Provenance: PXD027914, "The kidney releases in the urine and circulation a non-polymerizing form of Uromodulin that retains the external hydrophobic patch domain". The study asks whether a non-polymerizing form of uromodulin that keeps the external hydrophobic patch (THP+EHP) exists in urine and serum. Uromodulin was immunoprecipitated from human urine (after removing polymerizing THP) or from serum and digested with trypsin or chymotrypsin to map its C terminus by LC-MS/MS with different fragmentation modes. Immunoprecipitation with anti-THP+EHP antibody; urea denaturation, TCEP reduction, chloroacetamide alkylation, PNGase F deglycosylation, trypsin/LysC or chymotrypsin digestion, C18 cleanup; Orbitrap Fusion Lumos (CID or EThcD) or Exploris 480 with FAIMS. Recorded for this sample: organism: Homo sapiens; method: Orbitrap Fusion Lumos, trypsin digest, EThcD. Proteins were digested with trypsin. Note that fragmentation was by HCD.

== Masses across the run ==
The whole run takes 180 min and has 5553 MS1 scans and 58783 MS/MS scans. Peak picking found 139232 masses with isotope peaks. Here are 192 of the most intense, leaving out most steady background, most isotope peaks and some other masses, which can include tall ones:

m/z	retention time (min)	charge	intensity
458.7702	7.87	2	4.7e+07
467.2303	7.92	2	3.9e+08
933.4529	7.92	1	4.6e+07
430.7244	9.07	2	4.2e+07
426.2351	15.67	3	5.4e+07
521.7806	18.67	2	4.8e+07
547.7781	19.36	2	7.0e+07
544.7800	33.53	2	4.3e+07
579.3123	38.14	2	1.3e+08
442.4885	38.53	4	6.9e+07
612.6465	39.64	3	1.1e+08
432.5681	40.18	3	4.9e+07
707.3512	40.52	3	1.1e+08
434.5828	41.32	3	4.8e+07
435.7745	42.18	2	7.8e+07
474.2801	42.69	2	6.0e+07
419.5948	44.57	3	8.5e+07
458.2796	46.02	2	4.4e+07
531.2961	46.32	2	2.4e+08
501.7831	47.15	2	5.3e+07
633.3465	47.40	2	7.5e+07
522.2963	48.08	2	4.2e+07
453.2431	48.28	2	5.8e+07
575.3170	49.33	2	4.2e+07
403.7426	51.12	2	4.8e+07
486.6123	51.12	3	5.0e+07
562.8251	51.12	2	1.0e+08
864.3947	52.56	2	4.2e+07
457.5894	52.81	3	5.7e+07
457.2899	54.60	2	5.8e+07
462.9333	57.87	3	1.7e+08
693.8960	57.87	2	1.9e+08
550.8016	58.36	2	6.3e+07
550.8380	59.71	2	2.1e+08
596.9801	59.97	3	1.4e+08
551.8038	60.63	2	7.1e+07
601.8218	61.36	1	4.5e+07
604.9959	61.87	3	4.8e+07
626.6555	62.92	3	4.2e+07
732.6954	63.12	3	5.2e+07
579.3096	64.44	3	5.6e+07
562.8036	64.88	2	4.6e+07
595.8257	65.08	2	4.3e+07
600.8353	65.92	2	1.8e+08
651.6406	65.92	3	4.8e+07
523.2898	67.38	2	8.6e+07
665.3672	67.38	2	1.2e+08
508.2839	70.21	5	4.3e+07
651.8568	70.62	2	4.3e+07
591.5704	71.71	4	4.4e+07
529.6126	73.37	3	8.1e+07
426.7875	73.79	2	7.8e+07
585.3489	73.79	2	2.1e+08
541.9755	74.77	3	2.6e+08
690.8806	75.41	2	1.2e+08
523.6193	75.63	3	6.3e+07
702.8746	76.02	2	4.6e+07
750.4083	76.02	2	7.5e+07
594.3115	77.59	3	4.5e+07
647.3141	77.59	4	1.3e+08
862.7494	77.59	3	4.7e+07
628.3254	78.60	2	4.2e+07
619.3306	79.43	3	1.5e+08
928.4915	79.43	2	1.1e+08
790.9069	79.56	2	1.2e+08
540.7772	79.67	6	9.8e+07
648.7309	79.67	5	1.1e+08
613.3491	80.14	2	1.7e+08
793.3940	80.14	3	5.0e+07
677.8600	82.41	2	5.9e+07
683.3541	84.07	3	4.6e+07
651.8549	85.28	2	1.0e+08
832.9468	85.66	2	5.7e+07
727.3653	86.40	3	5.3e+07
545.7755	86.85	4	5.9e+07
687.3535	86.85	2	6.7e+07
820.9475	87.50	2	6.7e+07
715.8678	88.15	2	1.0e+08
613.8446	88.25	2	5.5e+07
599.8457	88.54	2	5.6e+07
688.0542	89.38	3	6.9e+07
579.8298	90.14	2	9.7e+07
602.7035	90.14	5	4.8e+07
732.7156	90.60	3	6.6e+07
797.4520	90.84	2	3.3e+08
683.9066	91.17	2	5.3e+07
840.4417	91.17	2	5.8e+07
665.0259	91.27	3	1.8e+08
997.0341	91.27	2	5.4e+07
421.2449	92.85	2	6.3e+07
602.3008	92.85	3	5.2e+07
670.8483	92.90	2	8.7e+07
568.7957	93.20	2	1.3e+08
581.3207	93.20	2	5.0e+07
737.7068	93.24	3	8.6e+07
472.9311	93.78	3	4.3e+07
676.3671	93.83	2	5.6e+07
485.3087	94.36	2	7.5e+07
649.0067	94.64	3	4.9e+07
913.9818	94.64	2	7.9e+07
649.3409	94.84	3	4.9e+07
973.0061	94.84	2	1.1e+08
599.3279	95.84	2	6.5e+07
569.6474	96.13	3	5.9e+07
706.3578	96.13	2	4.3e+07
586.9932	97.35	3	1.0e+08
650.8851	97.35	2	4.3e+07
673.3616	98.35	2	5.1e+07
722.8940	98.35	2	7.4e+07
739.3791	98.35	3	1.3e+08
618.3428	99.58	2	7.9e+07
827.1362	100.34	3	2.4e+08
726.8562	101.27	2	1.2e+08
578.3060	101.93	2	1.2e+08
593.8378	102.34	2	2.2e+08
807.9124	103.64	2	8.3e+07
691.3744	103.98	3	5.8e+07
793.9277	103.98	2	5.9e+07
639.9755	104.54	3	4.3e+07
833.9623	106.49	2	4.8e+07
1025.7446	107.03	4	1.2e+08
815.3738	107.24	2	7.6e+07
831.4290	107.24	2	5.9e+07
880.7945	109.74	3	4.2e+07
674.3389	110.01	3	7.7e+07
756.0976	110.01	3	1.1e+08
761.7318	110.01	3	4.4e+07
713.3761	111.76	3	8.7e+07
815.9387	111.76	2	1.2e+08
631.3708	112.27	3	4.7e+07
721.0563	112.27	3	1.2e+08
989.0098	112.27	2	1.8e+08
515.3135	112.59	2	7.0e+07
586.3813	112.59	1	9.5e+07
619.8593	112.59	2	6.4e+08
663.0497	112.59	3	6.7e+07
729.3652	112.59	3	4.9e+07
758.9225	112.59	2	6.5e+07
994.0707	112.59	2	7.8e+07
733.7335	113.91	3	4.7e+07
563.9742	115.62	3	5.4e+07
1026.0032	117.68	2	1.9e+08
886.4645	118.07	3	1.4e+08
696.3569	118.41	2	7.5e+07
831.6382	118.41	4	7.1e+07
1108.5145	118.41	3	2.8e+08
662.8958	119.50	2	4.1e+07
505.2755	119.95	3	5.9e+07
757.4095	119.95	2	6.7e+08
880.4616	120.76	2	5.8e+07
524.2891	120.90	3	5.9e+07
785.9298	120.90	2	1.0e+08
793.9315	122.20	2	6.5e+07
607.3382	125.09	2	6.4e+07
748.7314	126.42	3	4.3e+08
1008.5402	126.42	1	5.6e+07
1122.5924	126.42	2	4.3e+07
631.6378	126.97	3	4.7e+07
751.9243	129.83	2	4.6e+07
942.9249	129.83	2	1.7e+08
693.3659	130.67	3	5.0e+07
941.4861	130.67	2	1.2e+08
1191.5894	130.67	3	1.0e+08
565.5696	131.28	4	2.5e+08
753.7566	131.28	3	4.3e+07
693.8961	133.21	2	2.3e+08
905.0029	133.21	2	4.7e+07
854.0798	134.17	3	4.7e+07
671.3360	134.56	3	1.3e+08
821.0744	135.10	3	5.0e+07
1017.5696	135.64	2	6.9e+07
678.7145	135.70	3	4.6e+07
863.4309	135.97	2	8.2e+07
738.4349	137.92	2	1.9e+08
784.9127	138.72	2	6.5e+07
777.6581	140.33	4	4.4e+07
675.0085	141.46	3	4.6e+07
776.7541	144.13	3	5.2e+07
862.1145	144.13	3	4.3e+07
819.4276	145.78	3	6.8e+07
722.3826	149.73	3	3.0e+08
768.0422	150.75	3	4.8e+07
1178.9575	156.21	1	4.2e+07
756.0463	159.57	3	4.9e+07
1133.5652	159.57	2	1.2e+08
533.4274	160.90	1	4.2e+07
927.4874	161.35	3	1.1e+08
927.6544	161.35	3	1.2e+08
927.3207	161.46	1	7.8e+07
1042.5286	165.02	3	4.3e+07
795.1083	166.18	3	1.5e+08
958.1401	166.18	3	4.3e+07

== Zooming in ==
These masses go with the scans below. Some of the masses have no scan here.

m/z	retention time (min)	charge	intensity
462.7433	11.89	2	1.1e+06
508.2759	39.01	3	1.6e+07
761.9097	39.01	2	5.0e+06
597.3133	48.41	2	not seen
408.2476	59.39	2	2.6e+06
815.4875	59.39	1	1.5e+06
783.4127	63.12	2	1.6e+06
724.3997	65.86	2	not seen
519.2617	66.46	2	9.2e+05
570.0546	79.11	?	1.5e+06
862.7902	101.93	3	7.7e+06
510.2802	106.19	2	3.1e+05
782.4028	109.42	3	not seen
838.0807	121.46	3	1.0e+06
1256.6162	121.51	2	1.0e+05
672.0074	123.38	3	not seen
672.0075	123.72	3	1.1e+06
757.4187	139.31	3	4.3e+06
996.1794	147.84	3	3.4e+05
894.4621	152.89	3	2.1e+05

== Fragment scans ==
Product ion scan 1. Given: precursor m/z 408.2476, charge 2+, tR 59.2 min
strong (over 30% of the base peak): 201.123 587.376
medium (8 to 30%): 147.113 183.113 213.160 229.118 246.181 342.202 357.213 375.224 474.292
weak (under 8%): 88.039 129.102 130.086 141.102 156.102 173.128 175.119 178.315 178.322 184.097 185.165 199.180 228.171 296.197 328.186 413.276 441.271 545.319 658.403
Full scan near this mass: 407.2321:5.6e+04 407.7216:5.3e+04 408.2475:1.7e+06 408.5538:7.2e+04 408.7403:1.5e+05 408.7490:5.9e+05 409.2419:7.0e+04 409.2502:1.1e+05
Peptide: DLLVEVK
Match probability: 0.95
Next best: nothing close
Explained peaks:
  147.113 y1
  246.181 y2
  375.224 y3
  474.292 y4
  587.376 y5
  229.118 b2
  342.202 b3
  441.271 b4
  129.102 y1-H2O
  130.086 y1-NH3
  228.171 y2-H2O
  357.213 y3-H2O
  88.039 a1
  201.123 a2
  413.276 a4
  185.165 int LV-CO
  213.160 int LV
  328.186 int VEV

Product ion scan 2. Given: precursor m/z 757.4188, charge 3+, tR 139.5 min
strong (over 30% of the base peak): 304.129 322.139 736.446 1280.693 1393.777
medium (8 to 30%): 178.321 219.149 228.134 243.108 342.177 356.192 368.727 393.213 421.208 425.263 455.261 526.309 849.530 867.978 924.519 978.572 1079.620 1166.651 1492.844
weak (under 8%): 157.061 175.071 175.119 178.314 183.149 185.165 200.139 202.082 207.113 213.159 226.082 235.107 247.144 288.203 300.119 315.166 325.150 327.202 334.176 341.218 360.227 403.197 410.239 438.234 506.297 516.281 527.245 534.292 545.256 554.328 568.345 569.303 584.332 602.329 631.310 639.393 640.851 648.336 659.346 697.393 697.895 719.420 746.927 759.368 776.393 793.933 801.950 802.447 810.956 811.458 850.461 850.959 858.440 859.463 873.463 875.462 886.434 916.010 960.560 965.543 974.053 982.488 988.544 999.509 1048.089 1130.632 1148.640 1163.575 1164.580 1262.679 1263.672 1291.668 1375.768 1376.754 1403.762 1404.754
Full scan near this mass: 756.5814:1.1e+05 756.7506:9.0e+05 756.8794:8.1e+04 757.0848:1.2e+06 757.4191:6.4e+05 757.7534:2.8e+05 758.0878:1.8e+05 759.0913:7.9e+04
Peptide: unidentified
Several fragments fit a peptide of similar m/z: SSFVLNQVLNSTELPLTHLR/3 at m/z 756.75, with b2 175.071, y1 175.119, y2 288.203, b3 322.139, b4 421.208, y3 425.263, y4 526.309, b5 534.292, y5 639.393, b6 648.336, y6 736.446, b7 776.393, y7 849.530, b8 875.462, y8 978.572, b9 988.544, y9 1079.620, y10 1166.651, y11 1280.693, y12 1393.777, y13 1492.844

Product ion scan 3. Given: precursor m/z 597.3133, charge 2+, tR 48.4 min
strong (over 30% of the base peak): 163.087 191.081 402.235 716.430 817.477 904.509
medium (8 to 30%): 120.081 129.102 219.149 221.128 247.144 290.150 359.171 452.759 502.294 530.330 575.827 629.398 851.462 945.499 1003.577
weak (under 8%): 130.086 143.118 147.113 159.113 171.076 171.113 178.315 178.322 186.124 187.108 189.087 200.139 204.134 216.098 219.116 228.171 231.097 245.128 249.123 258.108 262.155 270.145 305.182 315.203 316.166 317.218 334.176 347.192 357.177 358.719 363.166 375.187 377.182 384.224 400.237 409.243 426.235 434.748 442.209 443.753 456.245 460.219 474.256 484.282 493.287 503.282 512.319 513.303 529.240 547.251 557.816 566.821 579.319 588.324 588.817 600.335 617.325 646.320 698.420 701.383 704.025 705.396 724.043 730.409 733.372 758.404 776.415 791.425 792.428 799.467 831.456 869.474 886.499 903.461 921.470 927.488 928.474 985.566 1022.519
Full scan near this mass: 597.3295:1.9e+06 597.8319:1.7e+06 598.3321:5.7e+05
Peptide: TFNTLDGQGIK
Match probability: 0.85
Next best: TFNTLDGQIGK [0.10]
The peaks leave doubt about the order of one residue pair.
Explained peaks (top candidate):
  147.113 y1
  317.218 y3
  502.294 y5
  617.325 y6
  730.409 y7
  831.456 y8
  945.499 y9
  249.123 b2
  363.166 b3
  129.102 y1-H2O
  130.086 y1-NH3
  927.488 y9-H2O
  928.474 y9-NH3
  221.128 a2
  120.081 Imm-F

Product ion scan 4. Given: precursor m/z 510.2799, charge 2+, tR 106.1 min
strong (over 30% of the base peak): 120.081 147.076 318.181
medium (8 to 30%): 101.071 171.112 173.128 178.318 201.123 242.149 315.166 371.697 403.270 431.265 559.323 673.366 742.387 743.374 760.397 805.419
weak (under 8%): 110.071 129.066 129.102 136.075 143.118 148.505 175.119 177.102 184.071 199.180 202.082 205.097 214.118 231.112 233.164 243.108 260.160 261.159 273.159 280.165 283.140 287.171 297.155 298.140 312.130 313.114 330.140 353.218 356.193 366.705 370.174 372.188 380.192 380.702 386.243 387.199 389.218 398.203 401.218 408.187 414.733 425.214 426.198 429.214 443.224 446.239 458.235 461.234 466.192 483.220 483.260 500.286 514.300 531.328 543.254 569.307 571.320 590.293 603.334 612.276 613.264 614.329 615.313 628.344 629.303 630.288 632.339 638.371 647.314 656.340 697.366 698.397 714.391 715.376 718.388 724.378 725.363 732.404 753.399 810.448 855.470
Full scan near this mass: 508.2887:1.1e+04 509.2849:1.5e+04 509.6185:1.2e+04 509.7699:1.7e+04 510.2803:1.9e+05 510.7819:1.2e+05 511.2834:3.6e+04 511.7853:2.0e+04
Peptide: LGFLQNSIGA
Match probability: 0.99
Next best: nothing close
Explained peaks:
  147.076 y2
  260.160 y3
  461.234 y5
  171.112 b2
  318.181 b3
  431.265 b4
  559.323 b5
  673.366 b6
  760.397 b7
  129.066 y2-H2O
  242.149 y3-H2O
  443.224 y5-H2O
  656.340 b6-NH3
  742.387 b7-H2O
  743.374 b7-NH3
  855.470 b8-H2O
  143.118 a2
  403.270 a4
  531.328 a5
  732.404 a7
  173.128 int SI-CO
  177.102 int GF-CO
  184.071 int NS-H2O
  201.123 int SI
  202.082 int NS
  205.097 int GF
  233.164 int FL-CO
  243.108 int QN
  261.159 int FL
  297.155 int NSI-H2O
  312.130 int QNS-H2O
  315.166 int NSI
  330.140 int QNS
  356.193 int LQN
  372.188 int NSIG
  389.218 int FLQ
  446.239 int GFLQ
  101.071 Imm-Q
  120.081 Imm-F

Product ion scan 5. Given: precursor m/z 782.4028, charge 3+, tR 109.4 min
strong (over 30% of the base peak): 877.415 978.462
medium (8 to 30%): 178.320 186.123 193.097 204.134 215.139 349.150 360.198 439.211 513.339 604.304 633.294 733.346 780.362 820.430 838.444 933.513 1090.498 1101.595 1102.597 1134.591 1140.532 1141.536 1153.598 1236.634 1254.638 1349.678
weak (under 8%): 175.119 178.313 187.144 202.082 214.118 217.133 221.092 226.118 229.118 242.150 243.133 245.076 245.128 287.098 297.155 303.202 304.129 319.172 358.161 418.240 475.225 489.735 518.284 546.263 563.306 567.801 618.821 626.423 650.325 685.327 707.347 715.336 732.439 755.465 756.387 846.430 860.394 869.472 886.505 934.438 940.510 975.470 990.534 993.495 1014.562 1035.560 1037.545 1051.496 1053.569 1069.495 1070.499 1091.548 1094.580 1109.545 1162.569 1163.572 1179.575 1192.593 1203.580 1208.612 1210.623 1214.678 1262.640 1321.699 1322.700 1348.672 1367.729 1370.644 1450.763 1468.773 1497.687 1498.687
Peptide: SNPTIHGIIGYTITPFSADGQR
Match probability: 0.99
Next best: nothing close
Explained peaks:
  175.119 y1
  360.198 y3
  475.225 y4
  546.263 y5
  633.294 y6
  780.362 y7
  877.415 y8
  439.211 y8²⁺
  978.462 y9
  489.735 y9²⁺
  1091.548 y10
  1192.593 y11
  202.082 b2
  650.325 b6
  707.347 b7
  820.430 b8
  933.513 b9
  990.534 b10
  1153.598 b11
  1254.638 b12
  1367.729 b13
  1468.773 b14
  993.495 b19²⁺
  860.394 y8-NH3
  1236.634 b12-H2O
  618.821 b12-H2O²⁺
  1450.763 b14-H2O
Probably mixed in: IEESLSHC(cam)LAIDEIEGEVSGR/3 at m/z 781.71, with b2 243.133, y3 319.172, y4 418.240, y6 604.304, y7 733.346, y8 846.430, y9 975.470, b9 1069.495, y10 1090.498, b10 1140.532, y11 1203.580, b13 1497.687

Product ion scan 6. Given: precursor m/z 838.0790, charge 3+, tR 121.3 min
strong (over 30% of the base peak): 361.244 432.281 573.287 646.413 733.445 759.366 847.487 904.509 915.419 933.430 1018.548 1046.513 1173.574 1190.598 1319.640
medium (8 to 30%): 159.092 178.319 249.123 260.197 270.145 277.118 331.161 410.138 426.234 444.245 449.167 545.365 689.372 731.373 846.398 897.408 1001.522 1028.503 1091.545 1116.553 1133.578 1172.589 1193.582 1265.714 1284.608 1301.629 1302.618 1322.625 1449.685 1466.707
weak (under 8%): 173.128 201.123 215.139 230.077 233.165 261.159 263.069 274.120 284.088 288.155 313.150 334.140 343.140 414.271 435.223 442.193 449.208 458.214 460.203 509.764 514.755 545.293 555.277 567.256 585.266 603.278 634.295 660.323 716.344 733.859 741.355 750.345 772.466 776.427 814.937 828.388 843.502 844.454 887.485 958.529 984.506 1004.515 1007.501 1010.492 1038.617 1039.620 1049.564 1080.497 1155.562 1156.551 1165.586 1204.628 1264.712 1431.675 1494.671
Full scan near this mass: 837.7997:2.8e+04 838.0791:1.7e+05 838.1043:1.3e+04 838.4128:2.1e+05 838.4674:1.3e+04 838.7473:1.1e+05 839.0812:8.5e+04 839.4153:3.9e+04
Peptide: SDKIEWSSLFEGDNGNSTLATIK
Match probability: 0.99
Next best: nothing close
Explained peaks:
  260.197 y2
  361.244 y3
  432.281 y4
  545.365 y5
  646.413 y6
  733.445 y7
  847.487 y8
  904.509 y9
  1018.548 y10
  1133.578 y11
  1190.598 y12
  1319.640 y13
  660.323 y13²⁺
  1466.707 y14
  733.859 y14²⁺
  1091.545 y20²⁺
  331.161 b3
  444.245 b4
  573.287 b5
  759.366 b6
  846.398 b7
  933.430 b8
  1046.513 b9
  1193.582 b10
  1322.625 b11
  1494.671 b13
  414.271 y4-H2O
  887.485 y9-NH3
  1001.522 y10-NH3
  1116.553 y11-NH3
  1172.589 y12-H2O
  1173.574 y12-NH3
  1301.629 y13-H2O
  1302.618 y13-NH3
  1449.685 y14-NH3
  313.150 b3-H2O
  426.234 b4-H2O
  555.277 b5-H2O
  741.355 b6-H2O
  828.388 b7-H2O
  915.419 b8-H2O
  458.214 b8-H2O²⁺
  1028.503 b9-H2O
  514.755 b9-H2O²⁺
  545.293 a5
  731.373 a6
  1165.586 a10
  173.128 int SL-CO
  201.123 int SL
  215.139 int TL
  230.077 int DN
  233.165 int LF-CO
  249.123 int FE-CO
  261.159 int LF
  270.145 int SSL-H2O
  274.120 int WS
  277.118 int FE
  288.155 int SSL
  334.140 int FEG
  435.223 int SSLF
  449.167 int FEGD
  159.092 Imm-W

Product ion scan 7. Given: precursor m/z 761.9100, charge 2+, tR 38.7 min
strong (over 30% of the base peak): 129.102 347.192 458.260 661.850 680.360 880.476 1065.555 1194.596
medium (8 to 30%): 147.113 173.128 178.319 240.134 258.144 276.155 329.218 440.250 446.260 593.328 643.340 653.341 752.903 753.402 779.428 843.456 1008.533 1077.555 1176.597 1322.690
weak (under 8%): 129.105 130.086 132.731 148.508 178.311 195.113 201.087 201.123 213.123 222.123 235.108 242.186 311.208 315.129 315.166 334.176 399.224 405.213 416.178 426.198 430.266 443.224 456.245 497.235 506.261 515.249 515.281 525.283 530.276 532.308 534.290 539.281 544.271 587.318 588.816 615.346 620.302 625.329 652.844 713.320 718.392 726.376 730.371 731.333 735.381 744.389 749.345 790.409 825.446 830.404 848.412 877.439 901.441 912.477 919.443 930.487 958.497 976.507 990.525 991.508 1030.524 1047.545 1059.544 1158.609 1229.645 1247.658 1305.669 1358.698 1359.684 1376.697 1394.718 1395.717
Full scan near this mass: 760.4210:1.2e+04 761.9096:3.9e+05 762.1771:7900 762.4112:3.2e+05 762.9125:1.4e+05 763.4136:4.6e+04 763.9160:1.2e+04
Peptide: SLKEGQTVSFVAEK
Match probability: 0.99
Next best: nothing close
Explained peaks:
  147.113 y1
  276.155 y2
  347.192 y3
  446.260 y4
  593.328 y5
  680.360 y6
  779.428 y7
  880.476 y8
  1008.533 y9
  1065.555 y10
  1194.596 y11
  1322.690 y12
  661.850 y12²⁺
  718.392 y13²⁺
  201.123 b2
  329.218 b3
  458.260 b4
  515.281 b5
  643.340 b6
  744.389 b7
  843.456 b8
  930.487 b9
  1077.555 b10
  539.281 b10²⁺
  588.816 b11²⁺
  1247.658 b12
  1376.697 b13
  129.102 y1-H2O
  130.086 y1-NH3
  258.144 y2-H2O
  990.525 y9-H2O
  991.508 y9-NH3
  1047.545 y10-H2O
  1176.597 y11-H2O
  1305.669 y12-NH3
  652.844 y12-H2O²⁺
  653.341 y12-NH3²⁺
  311.208 b3-H2O
  440.250 b4-H2O
  625.329 b6-H2O
  726.376 b7-H2O
  825.446 b8-H2O
  912.477 b9-H2O
  1059.544 b10-H2O
  530.276 b10-H2O²⁺
  1158.609 b11-H2O
  1229.645 b12-H2O
  1358.698 b13-H2O
  1359.684 b13-NH3
  173.128 a2
  430.266 a4
  615.346 a6
  752.903 prec-H2O²⁺
  201.087 int AE
  235.108 int SF
  242.186 int LK
  315.129 int EGQ
  315.166 int KEG
  334.176 int VSF
  405.213 int SFVA
  416.178 int EGQT
  443.224 int KEGQ
  753.402 prec-H2O²⁺ iso1

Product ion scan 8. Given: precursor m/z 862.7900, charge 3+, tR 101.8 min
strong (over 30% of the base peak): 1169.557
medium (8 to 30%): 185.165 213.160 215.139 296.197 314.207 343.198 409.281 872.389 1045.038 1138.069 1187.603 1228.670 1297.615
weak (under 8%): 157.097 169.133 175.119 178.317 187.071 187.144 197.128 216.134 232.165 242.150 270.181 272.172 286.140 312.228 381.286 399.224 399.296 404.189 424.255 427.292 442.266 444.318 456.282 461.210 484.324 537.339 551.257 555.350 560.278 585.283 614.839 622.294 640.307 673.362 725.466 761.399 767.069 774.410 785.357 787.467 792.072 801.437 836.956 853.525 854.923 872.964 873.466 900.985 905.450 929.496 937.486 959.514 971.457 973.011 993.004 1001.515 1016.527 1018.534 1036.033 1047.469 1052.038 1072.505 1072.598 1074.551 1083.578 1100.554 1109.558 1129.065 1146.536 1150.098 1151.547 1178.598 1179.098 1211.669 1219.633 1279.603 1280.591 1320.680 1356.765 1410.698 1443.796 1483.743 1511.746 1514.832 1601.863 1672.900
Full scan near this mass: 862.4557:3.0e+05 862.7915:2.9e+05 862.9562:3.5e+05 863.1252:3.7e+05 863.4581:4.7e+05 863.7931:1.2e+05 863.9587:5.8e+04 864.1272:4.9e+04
Peptide: VLVGEGSSGQASASKPILMTLVGNDR
Match probability: 0.99
Next best: nothing close
Explained peaks:
  175.119 y1
  404.189 y3
  461.210 y4
  560.278 y5
  673.362 y6
  774.410 y7
  905.450 y8
  1018.534 y9
  1228.670 y11
  614.839 y11²⁺
  1356.765 y12
  1443.796 y13
  1514.832 y14
  1601.863 y15
  801.437 y15²⁺
  1672.900 y16
  836.956 y16²⁺
  900.985 y17²⁺
  929.496 y18²⁺
  973.011 y19²⁺
  1016.527 y20²⁺
  1045.038 y21²⁺
  1109.558 y22²⁺
  1138.069 y23²⁺
  1187.603 y24²⁺
  792.072 y24³⁺
  213.160 b2
  312.228 b3
  1001.515 y9-NH3
  1036.033 y21-H2O²⁺
  1100.554 y22-H2O²⁺
  1129.065 y23-H2O²⁺
  1178.598 y24-H2O²⁺
  1179.098 y24-NH3²⁺
  1083.578 b23-NH3²⁺
  185.165 a2
  157.097 int VG
  187.071 int GE
  187.144 int TL-CO
  197.128 int TL-H2O
  215.139 int TL
  216.134 int SK
  270.181 int LVG
  286.140 int VGE
  399.224 int LVGE
Probably mixed in: VITLQPTVSYAFNDR/2 at m/z 862.46, with b3 314.207, b4 427.292, y4 551.257, b5 555.350, y5 622.294, y6 785.357, y7 872.389, y8 971.457, y9 1072.505, y10 1169.557, y11 1297.615, y12 1410.698, y13 1511.746

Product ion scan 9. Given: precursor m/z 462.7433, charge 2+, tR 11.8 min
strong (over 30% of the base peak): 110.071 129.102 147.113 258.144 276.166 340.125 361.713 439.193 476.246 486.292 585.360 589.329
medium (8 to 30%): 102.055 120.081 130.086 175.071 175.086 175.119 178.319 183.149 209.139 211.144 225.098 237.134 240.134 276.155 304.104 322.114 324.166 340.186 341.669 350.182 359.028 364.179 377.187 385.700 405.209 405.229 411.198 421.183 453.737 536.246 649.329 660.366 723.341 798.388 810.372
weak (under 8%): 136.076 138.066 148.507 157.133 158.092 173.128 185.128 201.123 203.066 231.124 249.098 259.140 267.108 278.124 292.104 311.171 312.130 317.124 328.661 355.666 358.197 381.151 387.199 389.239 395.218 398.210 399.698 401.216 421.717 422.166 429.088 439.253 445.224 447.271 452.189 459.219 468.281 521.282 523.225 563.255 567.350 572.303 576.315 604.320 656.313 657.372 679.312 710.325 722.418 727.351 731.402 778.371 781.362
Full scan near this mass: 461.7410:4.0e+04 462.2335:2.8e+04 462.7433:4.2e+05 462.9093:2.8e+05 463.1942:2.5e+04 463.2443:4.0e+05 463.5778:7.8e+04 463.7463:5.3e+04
Peptide: DSHVPIEK
Match probability: 0.99
Next best: nothing close
Explained peaks:
  147.113 y1
  276.155 y2
  389.239 y3
  486.292 y4
  585.360 y5
  722.418 y6
  361.713 y6²⁺
  405.229 y7²⁺
  203.066 b2
  340.125 b3
  439.193 b4
  536.246 b5
  649.329 b6
  778.371 b7
  129.102 y1-H2O
  130.086 y1-NH3
  258.144 y2-H2O
  468.281 y4-H2O
  567.350 y5-H2O
  322.114 b3-H2O
  421.183 b4-H2O
  175.071 a2
  312.130 a3
  411.198 a4
  453.737 prec-H2O²⁺
  183.149 int PI-CO
  209.139 int HV-CO
  211.144 int PI
  225.098 int SH
  237.134 int HV
  324.166 int SHV
  340.186 int PIE
  439.253 int VPIE
  447.271 int HVPI
  102.055 Imm-E
  110.071 Imm-H
Probably mixed in: FKHENAALAETR/3 at m/z 462.91, with y1 175.119, y2 276.166, y3 405.209, y4 476.246, y5 589.329, b5 656.313, y6 660.366, b6 727.351, y7 731.402, b7 798.388

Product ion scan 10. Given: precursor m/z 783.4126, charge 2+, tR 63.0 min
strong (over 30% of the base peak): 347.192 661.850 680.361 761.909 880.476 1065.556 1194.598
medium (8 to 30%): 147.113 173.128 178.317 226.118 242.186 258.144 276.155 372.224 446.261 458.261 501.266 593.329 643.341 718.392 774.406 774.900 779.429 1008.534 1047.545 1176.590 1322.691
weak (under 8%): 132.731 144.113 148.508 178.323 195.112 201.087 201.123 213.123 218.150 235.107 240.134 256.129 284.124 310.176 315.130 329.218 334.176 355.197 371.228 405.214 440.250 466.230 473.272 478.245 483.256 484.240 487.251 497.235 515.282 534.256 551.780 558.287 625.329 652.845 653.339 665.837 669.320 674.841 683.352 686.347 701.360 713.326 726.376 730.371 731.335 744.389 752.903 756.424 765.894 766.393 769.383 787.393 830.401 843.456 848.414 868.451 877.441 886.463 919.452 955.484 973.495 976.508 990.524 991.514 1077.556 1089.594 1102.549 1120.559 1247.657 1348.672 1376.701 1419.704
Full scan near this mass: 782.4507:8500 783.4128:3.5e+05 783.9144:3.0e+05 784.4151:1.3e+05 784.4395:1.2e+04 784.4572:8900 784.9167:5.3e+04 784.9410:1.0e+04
Compared with scan 7, this peptide measures about 43.01 Da heavier. Shared peaks include that scan's y7, y8, y9, y10, y11, y12, y12²⁺ and y13²⁺. Shifted by that mass: that scan's b3 to 372.224, b4 to 501.266, b5 to 558.287, b6 to 686.347, b7 to 787.393.
Peptide: (carb)-SLKEGQTVSFVAEK
Match probability: 0.90
Next best: nothing close
Explained peaks:
  147.113 y1
  276.155 y2
  347.192 y3
  446.261 y4
  593.329 y5
  680.361 y6
  779.429 y7
  880.476 y8
  1008.534 y9
  1065.556 y10
  1194.598 y11
  1322.691 y12
  661.850 y12²⁺
  718.392 y13²⁺
  372.224 b3
  501.266 b4
  558.287 b5
  686.347 b6
  787.393 b7
  886.463 b8
  973.495 b9
  487.251 b9²⁺
  1120.559 b10
  1419.704 b13
  258.144 y2-H2O
  990.524 y9-H2O
  991.514 y9-NH3
  1047.545 y10-H2O
  1176.590 y11-H2O
  652.845 y12-H2O²⁺
  653.339 y12-NH3²⁺
  226.118 b2-H2O
  355.197 b3-NH3
  483.256 b4-H2O
  484.240 b4-NH3
  669.320 b6-NH3
  769.383 b7-H2O
  868.451 b8-H2O
  955.484 b9-H2O
  478.245 b9-H2O²⁺
  1102.549 b10-H2O
  551.780 b10-H2O²⁺
  473.272 a4
  774.406 prec-H2O²⁺
  774.900 prec-NH3²⁺
  173.128 int TV-CO
  201.087 int AE
  201.123 int TV
  235.107 int SF
  242.186 int LK
  315.130 int EGQ
  334.176 int VSF
  371.228 int LKE
  405.214 int SFVA

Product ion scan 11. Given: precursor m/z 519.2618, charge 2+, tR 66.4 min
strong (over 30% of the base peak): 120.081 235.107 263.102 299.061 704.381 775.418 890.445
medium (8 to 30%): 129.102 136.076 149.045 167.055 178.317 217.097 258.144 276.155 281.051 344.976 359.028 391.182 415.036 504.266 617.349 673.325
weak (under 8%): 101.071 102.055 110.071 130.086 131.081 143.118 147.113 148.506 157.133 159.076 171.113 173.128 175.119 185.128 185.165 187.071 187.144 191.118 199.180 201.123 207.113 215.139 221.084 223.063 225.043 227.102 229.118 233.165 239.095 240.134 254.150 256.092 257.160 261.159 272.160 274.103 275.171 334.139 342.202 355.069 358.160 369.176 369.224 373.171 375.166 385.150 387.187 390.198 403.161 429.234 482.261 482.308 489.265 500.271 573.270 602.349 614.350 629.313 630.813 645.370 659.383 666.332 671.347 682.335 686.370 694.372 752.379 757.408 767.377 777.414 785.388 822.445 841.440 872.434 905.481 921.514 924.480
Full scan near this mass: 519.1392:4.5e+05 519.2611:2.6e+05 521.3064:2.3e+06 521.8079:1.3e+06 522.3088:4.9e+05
Peptide: FDASLLDEK
Match probability: 0.99
Next best: nothing close
Explained peaks:
  147.113 y1
  276.155 y2
  391.182 y3
  504.266 y4
  617.349 y5
  704.381 y6
  775.418 y7
  890.445 y8
  263.102 b2
  334.139 b3
  129.102 y1-H2O
  130.086 y1-NH3
  258.144 y2-H2O
  373.171 y3-H2O
  686.370 y6-H2O
  757.408 y7-H2O
  872.434 y8-H2O
  403.161 b4-H2O
  235.107 a2
  131.081 int AS-CO
  159.076 int AS
  173.128 int SL-CO
  187.071 int DA
  201.123 int SL
  229.118 int LD
  254.150 int ASL-H2O
  256.092 int DAS-H2O
  272.160 int ASL
  274.103 int DAS
  342.202 int LLD
  358.160 int LDE
  387.187 int DASL
  429.234 int SLLD
  102.055 Imm-E
  120.081 Imm-F

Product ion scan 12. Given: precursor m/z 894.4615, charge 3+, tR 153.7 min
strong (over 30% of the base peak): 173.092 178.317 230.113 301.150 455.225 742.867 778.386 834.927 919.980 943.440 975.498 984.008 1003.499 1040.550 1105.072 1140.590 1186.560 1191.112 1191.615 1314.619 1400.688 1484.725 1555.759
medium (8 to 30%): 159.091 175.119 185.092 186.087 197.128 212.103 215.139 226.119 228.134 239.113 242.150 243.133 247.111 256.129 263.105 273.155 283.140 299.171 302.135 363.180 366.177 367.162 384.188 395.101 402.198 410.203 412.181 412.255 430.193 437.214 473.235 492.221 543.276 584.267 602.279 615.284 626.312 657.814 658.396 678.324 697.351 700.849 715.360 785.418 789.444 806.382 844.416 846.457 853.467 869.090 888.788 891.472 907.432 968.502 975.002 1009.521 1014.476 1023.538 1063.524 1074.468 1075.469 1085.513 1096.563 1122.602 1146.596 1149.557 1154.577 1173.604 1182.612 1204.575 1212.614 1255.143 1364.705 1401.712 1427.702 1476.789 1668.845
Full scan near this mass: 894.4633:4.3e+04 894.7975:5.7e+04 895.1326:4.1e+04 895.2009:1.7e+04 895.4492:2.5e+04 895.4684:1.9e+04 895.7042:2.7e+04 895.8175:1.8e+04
Peptide: none found

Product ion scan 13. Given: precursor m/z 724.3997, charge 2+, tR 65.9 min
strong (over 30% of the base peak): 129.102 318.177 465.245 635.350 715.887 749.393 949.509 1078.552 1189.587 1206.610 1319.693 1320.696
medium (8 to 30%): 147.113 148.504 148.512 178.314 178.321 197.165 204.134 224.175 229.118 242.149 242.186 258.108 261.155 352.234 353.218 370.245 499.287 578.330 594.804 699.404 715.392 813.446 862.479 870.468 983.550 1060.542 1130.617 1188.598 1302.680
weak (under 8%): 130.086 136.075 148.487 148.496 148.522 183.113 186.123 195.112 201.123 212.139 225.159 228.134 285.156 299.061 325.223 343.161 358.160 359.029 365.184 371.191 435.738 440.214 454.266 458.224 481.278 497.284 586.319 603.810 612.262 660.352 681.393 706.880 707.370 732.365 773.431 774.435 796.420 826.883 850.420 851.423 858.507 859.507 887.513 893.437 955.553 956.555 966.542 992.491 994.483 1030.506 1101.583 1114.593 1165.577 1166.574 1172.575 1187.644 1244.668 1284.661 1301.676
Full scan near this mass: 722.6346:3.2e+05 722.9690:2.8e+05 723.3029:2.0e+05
Peptide: KLQESLNGLFGGGK
Match probability: 0.99
Next best: nothing close
Explained peaks:
  147.113 y1
  204.134 y2
  261.155 y3
  318.177 y4
  465.245 y5
  578.330 y6
  635.350 y7
  749.393 y8
  862.479 y9
  949.509 y10
  1078.552 y11
  1206.610 y12
  603.810 y12²⁺
  1319.693 y13
  660.352 y13²⁺
  242.186 b2
  370.245 b3
  499.287 b4
  586.319 b5
  699.404 b6
  813.446 b7
  870.468 b8
  435.738 b8²⁺
  983.550 b9
  1130.617 b10
  1187.644 b11
  1244.668 b12
  1301.676 b13
  129.102 y1-H2O
  130.086 y1-NH3
  186.123 y2-H2O
  732.365 y8-NH3
  1060.542 y11-H2O
  1188.598 y12-H2O
  1189.587 y12-NH3
  594.804 y12-H2O²⁺
  1302.680 y13-NH3
  224.175 b2-H2O
  225.159 b2-NH3
  352.234 b3-H2O
  353.218 b3-NH3
  481.278 b4-H2O
  681.393 b6-H2O
  796.420 b7-NH3
  1284.661 b13-NH3
  955.553 a9
  715.392 prec-H2O²⁺
  715.887 prec-NH3²⁺
  183.113 int SL-H2O
  201.123 int SL
  228.134 int LN
  242.149 int LQ
  258.108 int QE
  285.156 int LNG
  371.191 int LQE
  458.224 int LQES
  956.555 a9 iso1
  1320.696 y13 iso1

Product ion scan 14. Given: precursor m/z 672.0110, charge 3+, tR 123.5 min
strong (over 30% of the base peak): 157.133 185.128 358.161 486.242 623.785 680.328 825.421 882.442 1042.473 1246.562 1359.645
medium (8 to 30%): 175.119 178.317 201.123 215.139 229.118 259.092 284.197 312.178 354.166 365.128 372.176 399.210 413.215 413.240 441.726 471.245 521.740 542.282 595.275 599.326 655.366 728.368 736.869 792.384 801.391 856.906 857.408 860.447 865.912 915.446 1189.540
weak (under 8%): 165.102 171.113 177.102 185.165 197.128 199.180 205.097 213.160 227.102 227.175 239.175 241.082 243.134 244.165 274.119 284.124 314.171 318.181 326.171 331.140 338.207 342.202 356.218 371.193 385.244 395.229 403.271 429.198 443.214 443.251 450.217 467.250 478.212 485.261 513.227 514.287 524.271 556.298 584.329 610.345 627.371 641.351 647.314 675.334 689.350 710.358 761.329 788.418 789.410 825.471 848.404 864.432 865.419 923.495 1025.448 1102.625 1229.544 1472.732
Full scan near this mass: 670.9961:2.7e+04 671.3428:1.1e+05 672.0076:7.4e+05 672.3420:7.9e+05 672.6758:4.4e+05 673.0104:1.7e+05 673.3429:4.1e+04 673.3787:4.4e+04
Peptide: ALVEEILGFC(cam)GPELSSHR
Match probability: 0.90
Next best: nothing close
Explained peaks:
  175.119 y1
  312.178 y2
  399.210 y3
  486.242 y4
  599.326 y5
  728.368 y6
  825.421 y7
  413.215 y7²⁺
  882.442 y8
  441.726 y8²⁺
  1042.473 y9
  521.740 y9²⁺
  1189.540 y10
  595.275 y10²⁺
  1246.562 y11
  623.785 y11²⁺
  1359.645 y12
  680.328 y12²⁺
  1472.732 y13
  736.869 y13²⁺
  801.391 y14²⁺
  865.912 y15²⁺
  915.446 y16²⁺
  185.128 b2
  284.197 b3
  413.240 b4
  542.282 b5
  655.366 b6
  825.471 b8
  710.358 y6-H2O
  864.432 y8-H2O
  865.419 y8-NH3
  1025.448 y9-NH3
  513.227 y9-NH3²⁺
  1229.544 y11-NH3
  792.384 y14-H2O²⁺
  856.906 y15-H2O²⁺
  395.229 b4-H2O
  524.271 b5-H2O
  157.133 a2
  385.244 a4
  514.287 a5
  627.371 a6
  171.113 int LG
  177.102 int GF-CO
  185.165 int LV-CO
  199.180 int IL-CO
  201.123 int LS
  205.097 int GF
  213.160 int LV
  215.139 int EI-CO
  227.102 int PE
  227.175 int IL
  229.118 int VE
  241.082 int EE-H2O
  243.134 int EI
  259.092 int EE
  284.124 int GPE
  318.181 int LGF
  338.207 int EIL-H2O
  342.202 int LVE
  354.166 int EEI-H2O
  356.218 int EIL
  358.161 int VEE
  365.128 int GFC(cam)
  372.176 int EEI
  471.245 int LVEE
  478.212 int LGFC(cam)
  485.261 int EEIL
  857.408 y15-H2O²⁺ iso1

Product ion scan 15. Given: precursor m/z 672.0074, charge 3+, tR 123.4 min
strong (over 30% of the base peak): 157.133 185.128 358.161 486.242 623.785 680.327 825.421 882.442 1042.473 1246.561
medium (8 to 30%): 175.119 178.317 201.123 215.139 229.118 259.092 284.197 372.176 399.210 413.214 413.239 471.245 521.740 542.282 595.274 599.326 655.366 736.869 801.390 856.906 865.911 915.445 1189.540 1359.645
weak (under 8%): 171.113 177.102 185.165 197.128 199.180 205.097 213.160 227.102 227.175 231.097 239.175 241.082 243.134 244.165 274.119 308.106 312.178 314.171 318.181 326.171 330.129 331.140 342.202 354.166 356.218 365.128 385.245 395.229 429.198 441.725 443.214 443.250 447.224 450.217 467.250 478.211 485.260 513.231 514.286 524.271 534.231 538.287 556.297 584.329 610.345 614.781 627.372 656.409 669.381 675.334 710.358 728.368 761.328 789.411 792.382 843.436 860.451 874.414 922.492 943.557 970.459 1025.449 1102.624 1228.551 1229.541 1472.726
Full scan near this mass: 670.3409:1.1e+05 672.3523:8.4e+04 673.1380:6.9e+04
Same precursor as scan 14 and at about the same time. Shared peaks include scan 14's y11²⁺, y12, y12²⁺, y13, y13²⁺, y14²⁺, y15²⁺ and y16²⁺.
Peptide: ALVEEILGFC(cam)GPELSSHR
Match probability: 0.99
Next best: nothing close
Explained peaks:
  175.119 y1
  312.178 y2
  399.210 y3
  486.242 y4
  599.326 y5
  728.368 y6
  825.421 y7
  413.214 y7²⁺
  882.442 y8
  441.725 y8²⁺
  1042.473 y9
  521.740 y9²⁺
  1189.540 y10
  595.274 y10²⁺
  1246.561 y11
  623.785 y11²⁺
  1359.645 y12
  680.327 y12²⁺
  1472.726 y13
  736.869 y13²⁺
  801.390 y14²⁺
  865.911 y15²⁺
  915.445 y16²⁺
  185.128 b2
  284.197 b3
  413.239 b4
  542.282 b5
  655.366 b6
  710.358 y6-H2O
  1025.449 y9-NH3
  513.231 y9-NH3²⁺
  1228.551 y11-H2O
  1229.541 y11-NH3
  614.781 y11-H2O²⁺
  792.382 y14-H2O²⁺
  856.906 y15-H2O²⁺
  395.229 b4-H2O
  524.271 b5-H2O
  157.133 a2
  385.245 a4
  514.286 a5
  627.372 a6
  171.113 int LG
  177.102 int GF-CO
  185.165 int LV-CO
  199.180 int IL-CO
  201.123 int LS
  205.097 int GF
  213.160 int LV
  215.139 int EI-CO
  227.102 int PE
  227.175 int IL
  229.118 int VE
  231.097 int EE-CO
  241.082 int EE-H2O
  243.134 int EI
  259.092 int EE
  308.106 int FC(cam)
  318.181 int LGF
  342.202 int LVE
  354.166 int EEI-H2O
  356.218 int EIL
  358.161 int VEE
  365.128 int GFC(cam)
  372.176 int EEI
  471.245 int LVEE
  478.211 int LGFC(cam)
  485.260 int EEIL

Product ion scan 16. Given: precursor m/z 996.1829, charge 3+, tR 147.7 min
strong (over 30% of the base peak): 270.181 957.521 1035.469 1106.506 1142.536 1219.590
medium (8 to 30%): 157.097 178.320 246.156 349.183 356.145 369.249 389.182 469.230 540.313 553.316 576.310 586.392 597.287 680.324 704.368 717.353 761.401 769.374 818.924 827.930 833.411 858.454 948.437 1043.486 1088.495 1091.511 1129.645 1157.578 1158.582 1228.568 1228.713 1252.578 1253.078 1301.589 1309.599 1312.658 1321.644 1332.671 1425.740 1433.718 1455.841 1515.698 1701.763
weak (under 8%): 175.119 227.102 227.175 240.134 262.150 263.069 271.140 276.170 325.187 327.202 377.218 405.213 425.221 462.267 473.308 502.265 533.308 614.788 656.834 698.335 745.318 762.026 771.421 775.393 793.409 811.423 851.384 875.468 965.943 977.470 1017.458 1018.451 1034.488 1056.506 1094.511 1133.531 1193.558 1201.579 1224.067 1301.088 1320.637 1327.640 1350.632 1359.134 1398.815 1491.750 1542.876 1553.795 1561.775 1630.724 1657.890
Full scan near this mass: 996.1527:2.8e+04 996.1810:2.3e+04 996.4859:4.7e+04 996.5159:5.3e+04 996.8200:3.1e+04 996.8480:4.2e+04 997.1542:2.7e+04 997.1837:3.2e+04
Peptide: no peptide assigned
Several fragments fit a peptide of similar m/z: SVM(ox)DSGGLVSDDLIINLVK/2 at m/z 996.02, with y4 473.308, y5 586.392, y10 1129.645, y11 1228.713, y13 1398.815, y14 1455.841, y15 1542.876, y16 1657.890

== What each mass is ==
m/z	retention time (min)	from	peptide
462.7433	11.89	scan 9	DSHVPIEK
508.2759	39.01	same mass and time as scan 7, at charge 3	SLKEGQTVSFVAEK
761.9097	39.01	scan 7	SLKEGQTVSFVAEK
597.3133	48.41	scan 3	TFNTLDGQGIK
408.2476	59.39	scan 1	DLLVEVK
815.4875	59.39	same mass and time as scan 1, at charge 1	DLLVEVK
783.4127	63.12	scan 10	(carb)-SLKEGQTVSFVAEK
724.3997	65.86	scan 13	KLQESLNGLFGGGK
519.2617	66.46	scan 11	FDASLLDEK
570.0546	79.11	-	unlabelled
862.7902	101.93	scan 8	VLVGEGSSGQASASKPILMTLVGNDR
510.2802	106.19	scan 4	LGFLQNSIGA
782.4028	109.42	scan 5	SNPTIHGIIGYTITPFSADGQR
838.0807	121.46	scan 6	SDKIEWSSLFEGDNGNSTLATIK
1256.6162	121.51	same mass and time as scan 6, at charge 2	SDKIEWSSLFEGDNGNSTLATIK
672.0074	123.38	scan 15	ALVEEILGFC(cam)GPELSSHR
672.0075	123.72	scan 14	ALVEEILGFC(cam)GPELSSHR
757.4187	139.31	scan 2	unlabelled
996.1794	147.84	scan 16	unlabelled
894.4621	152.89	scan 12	unlabelled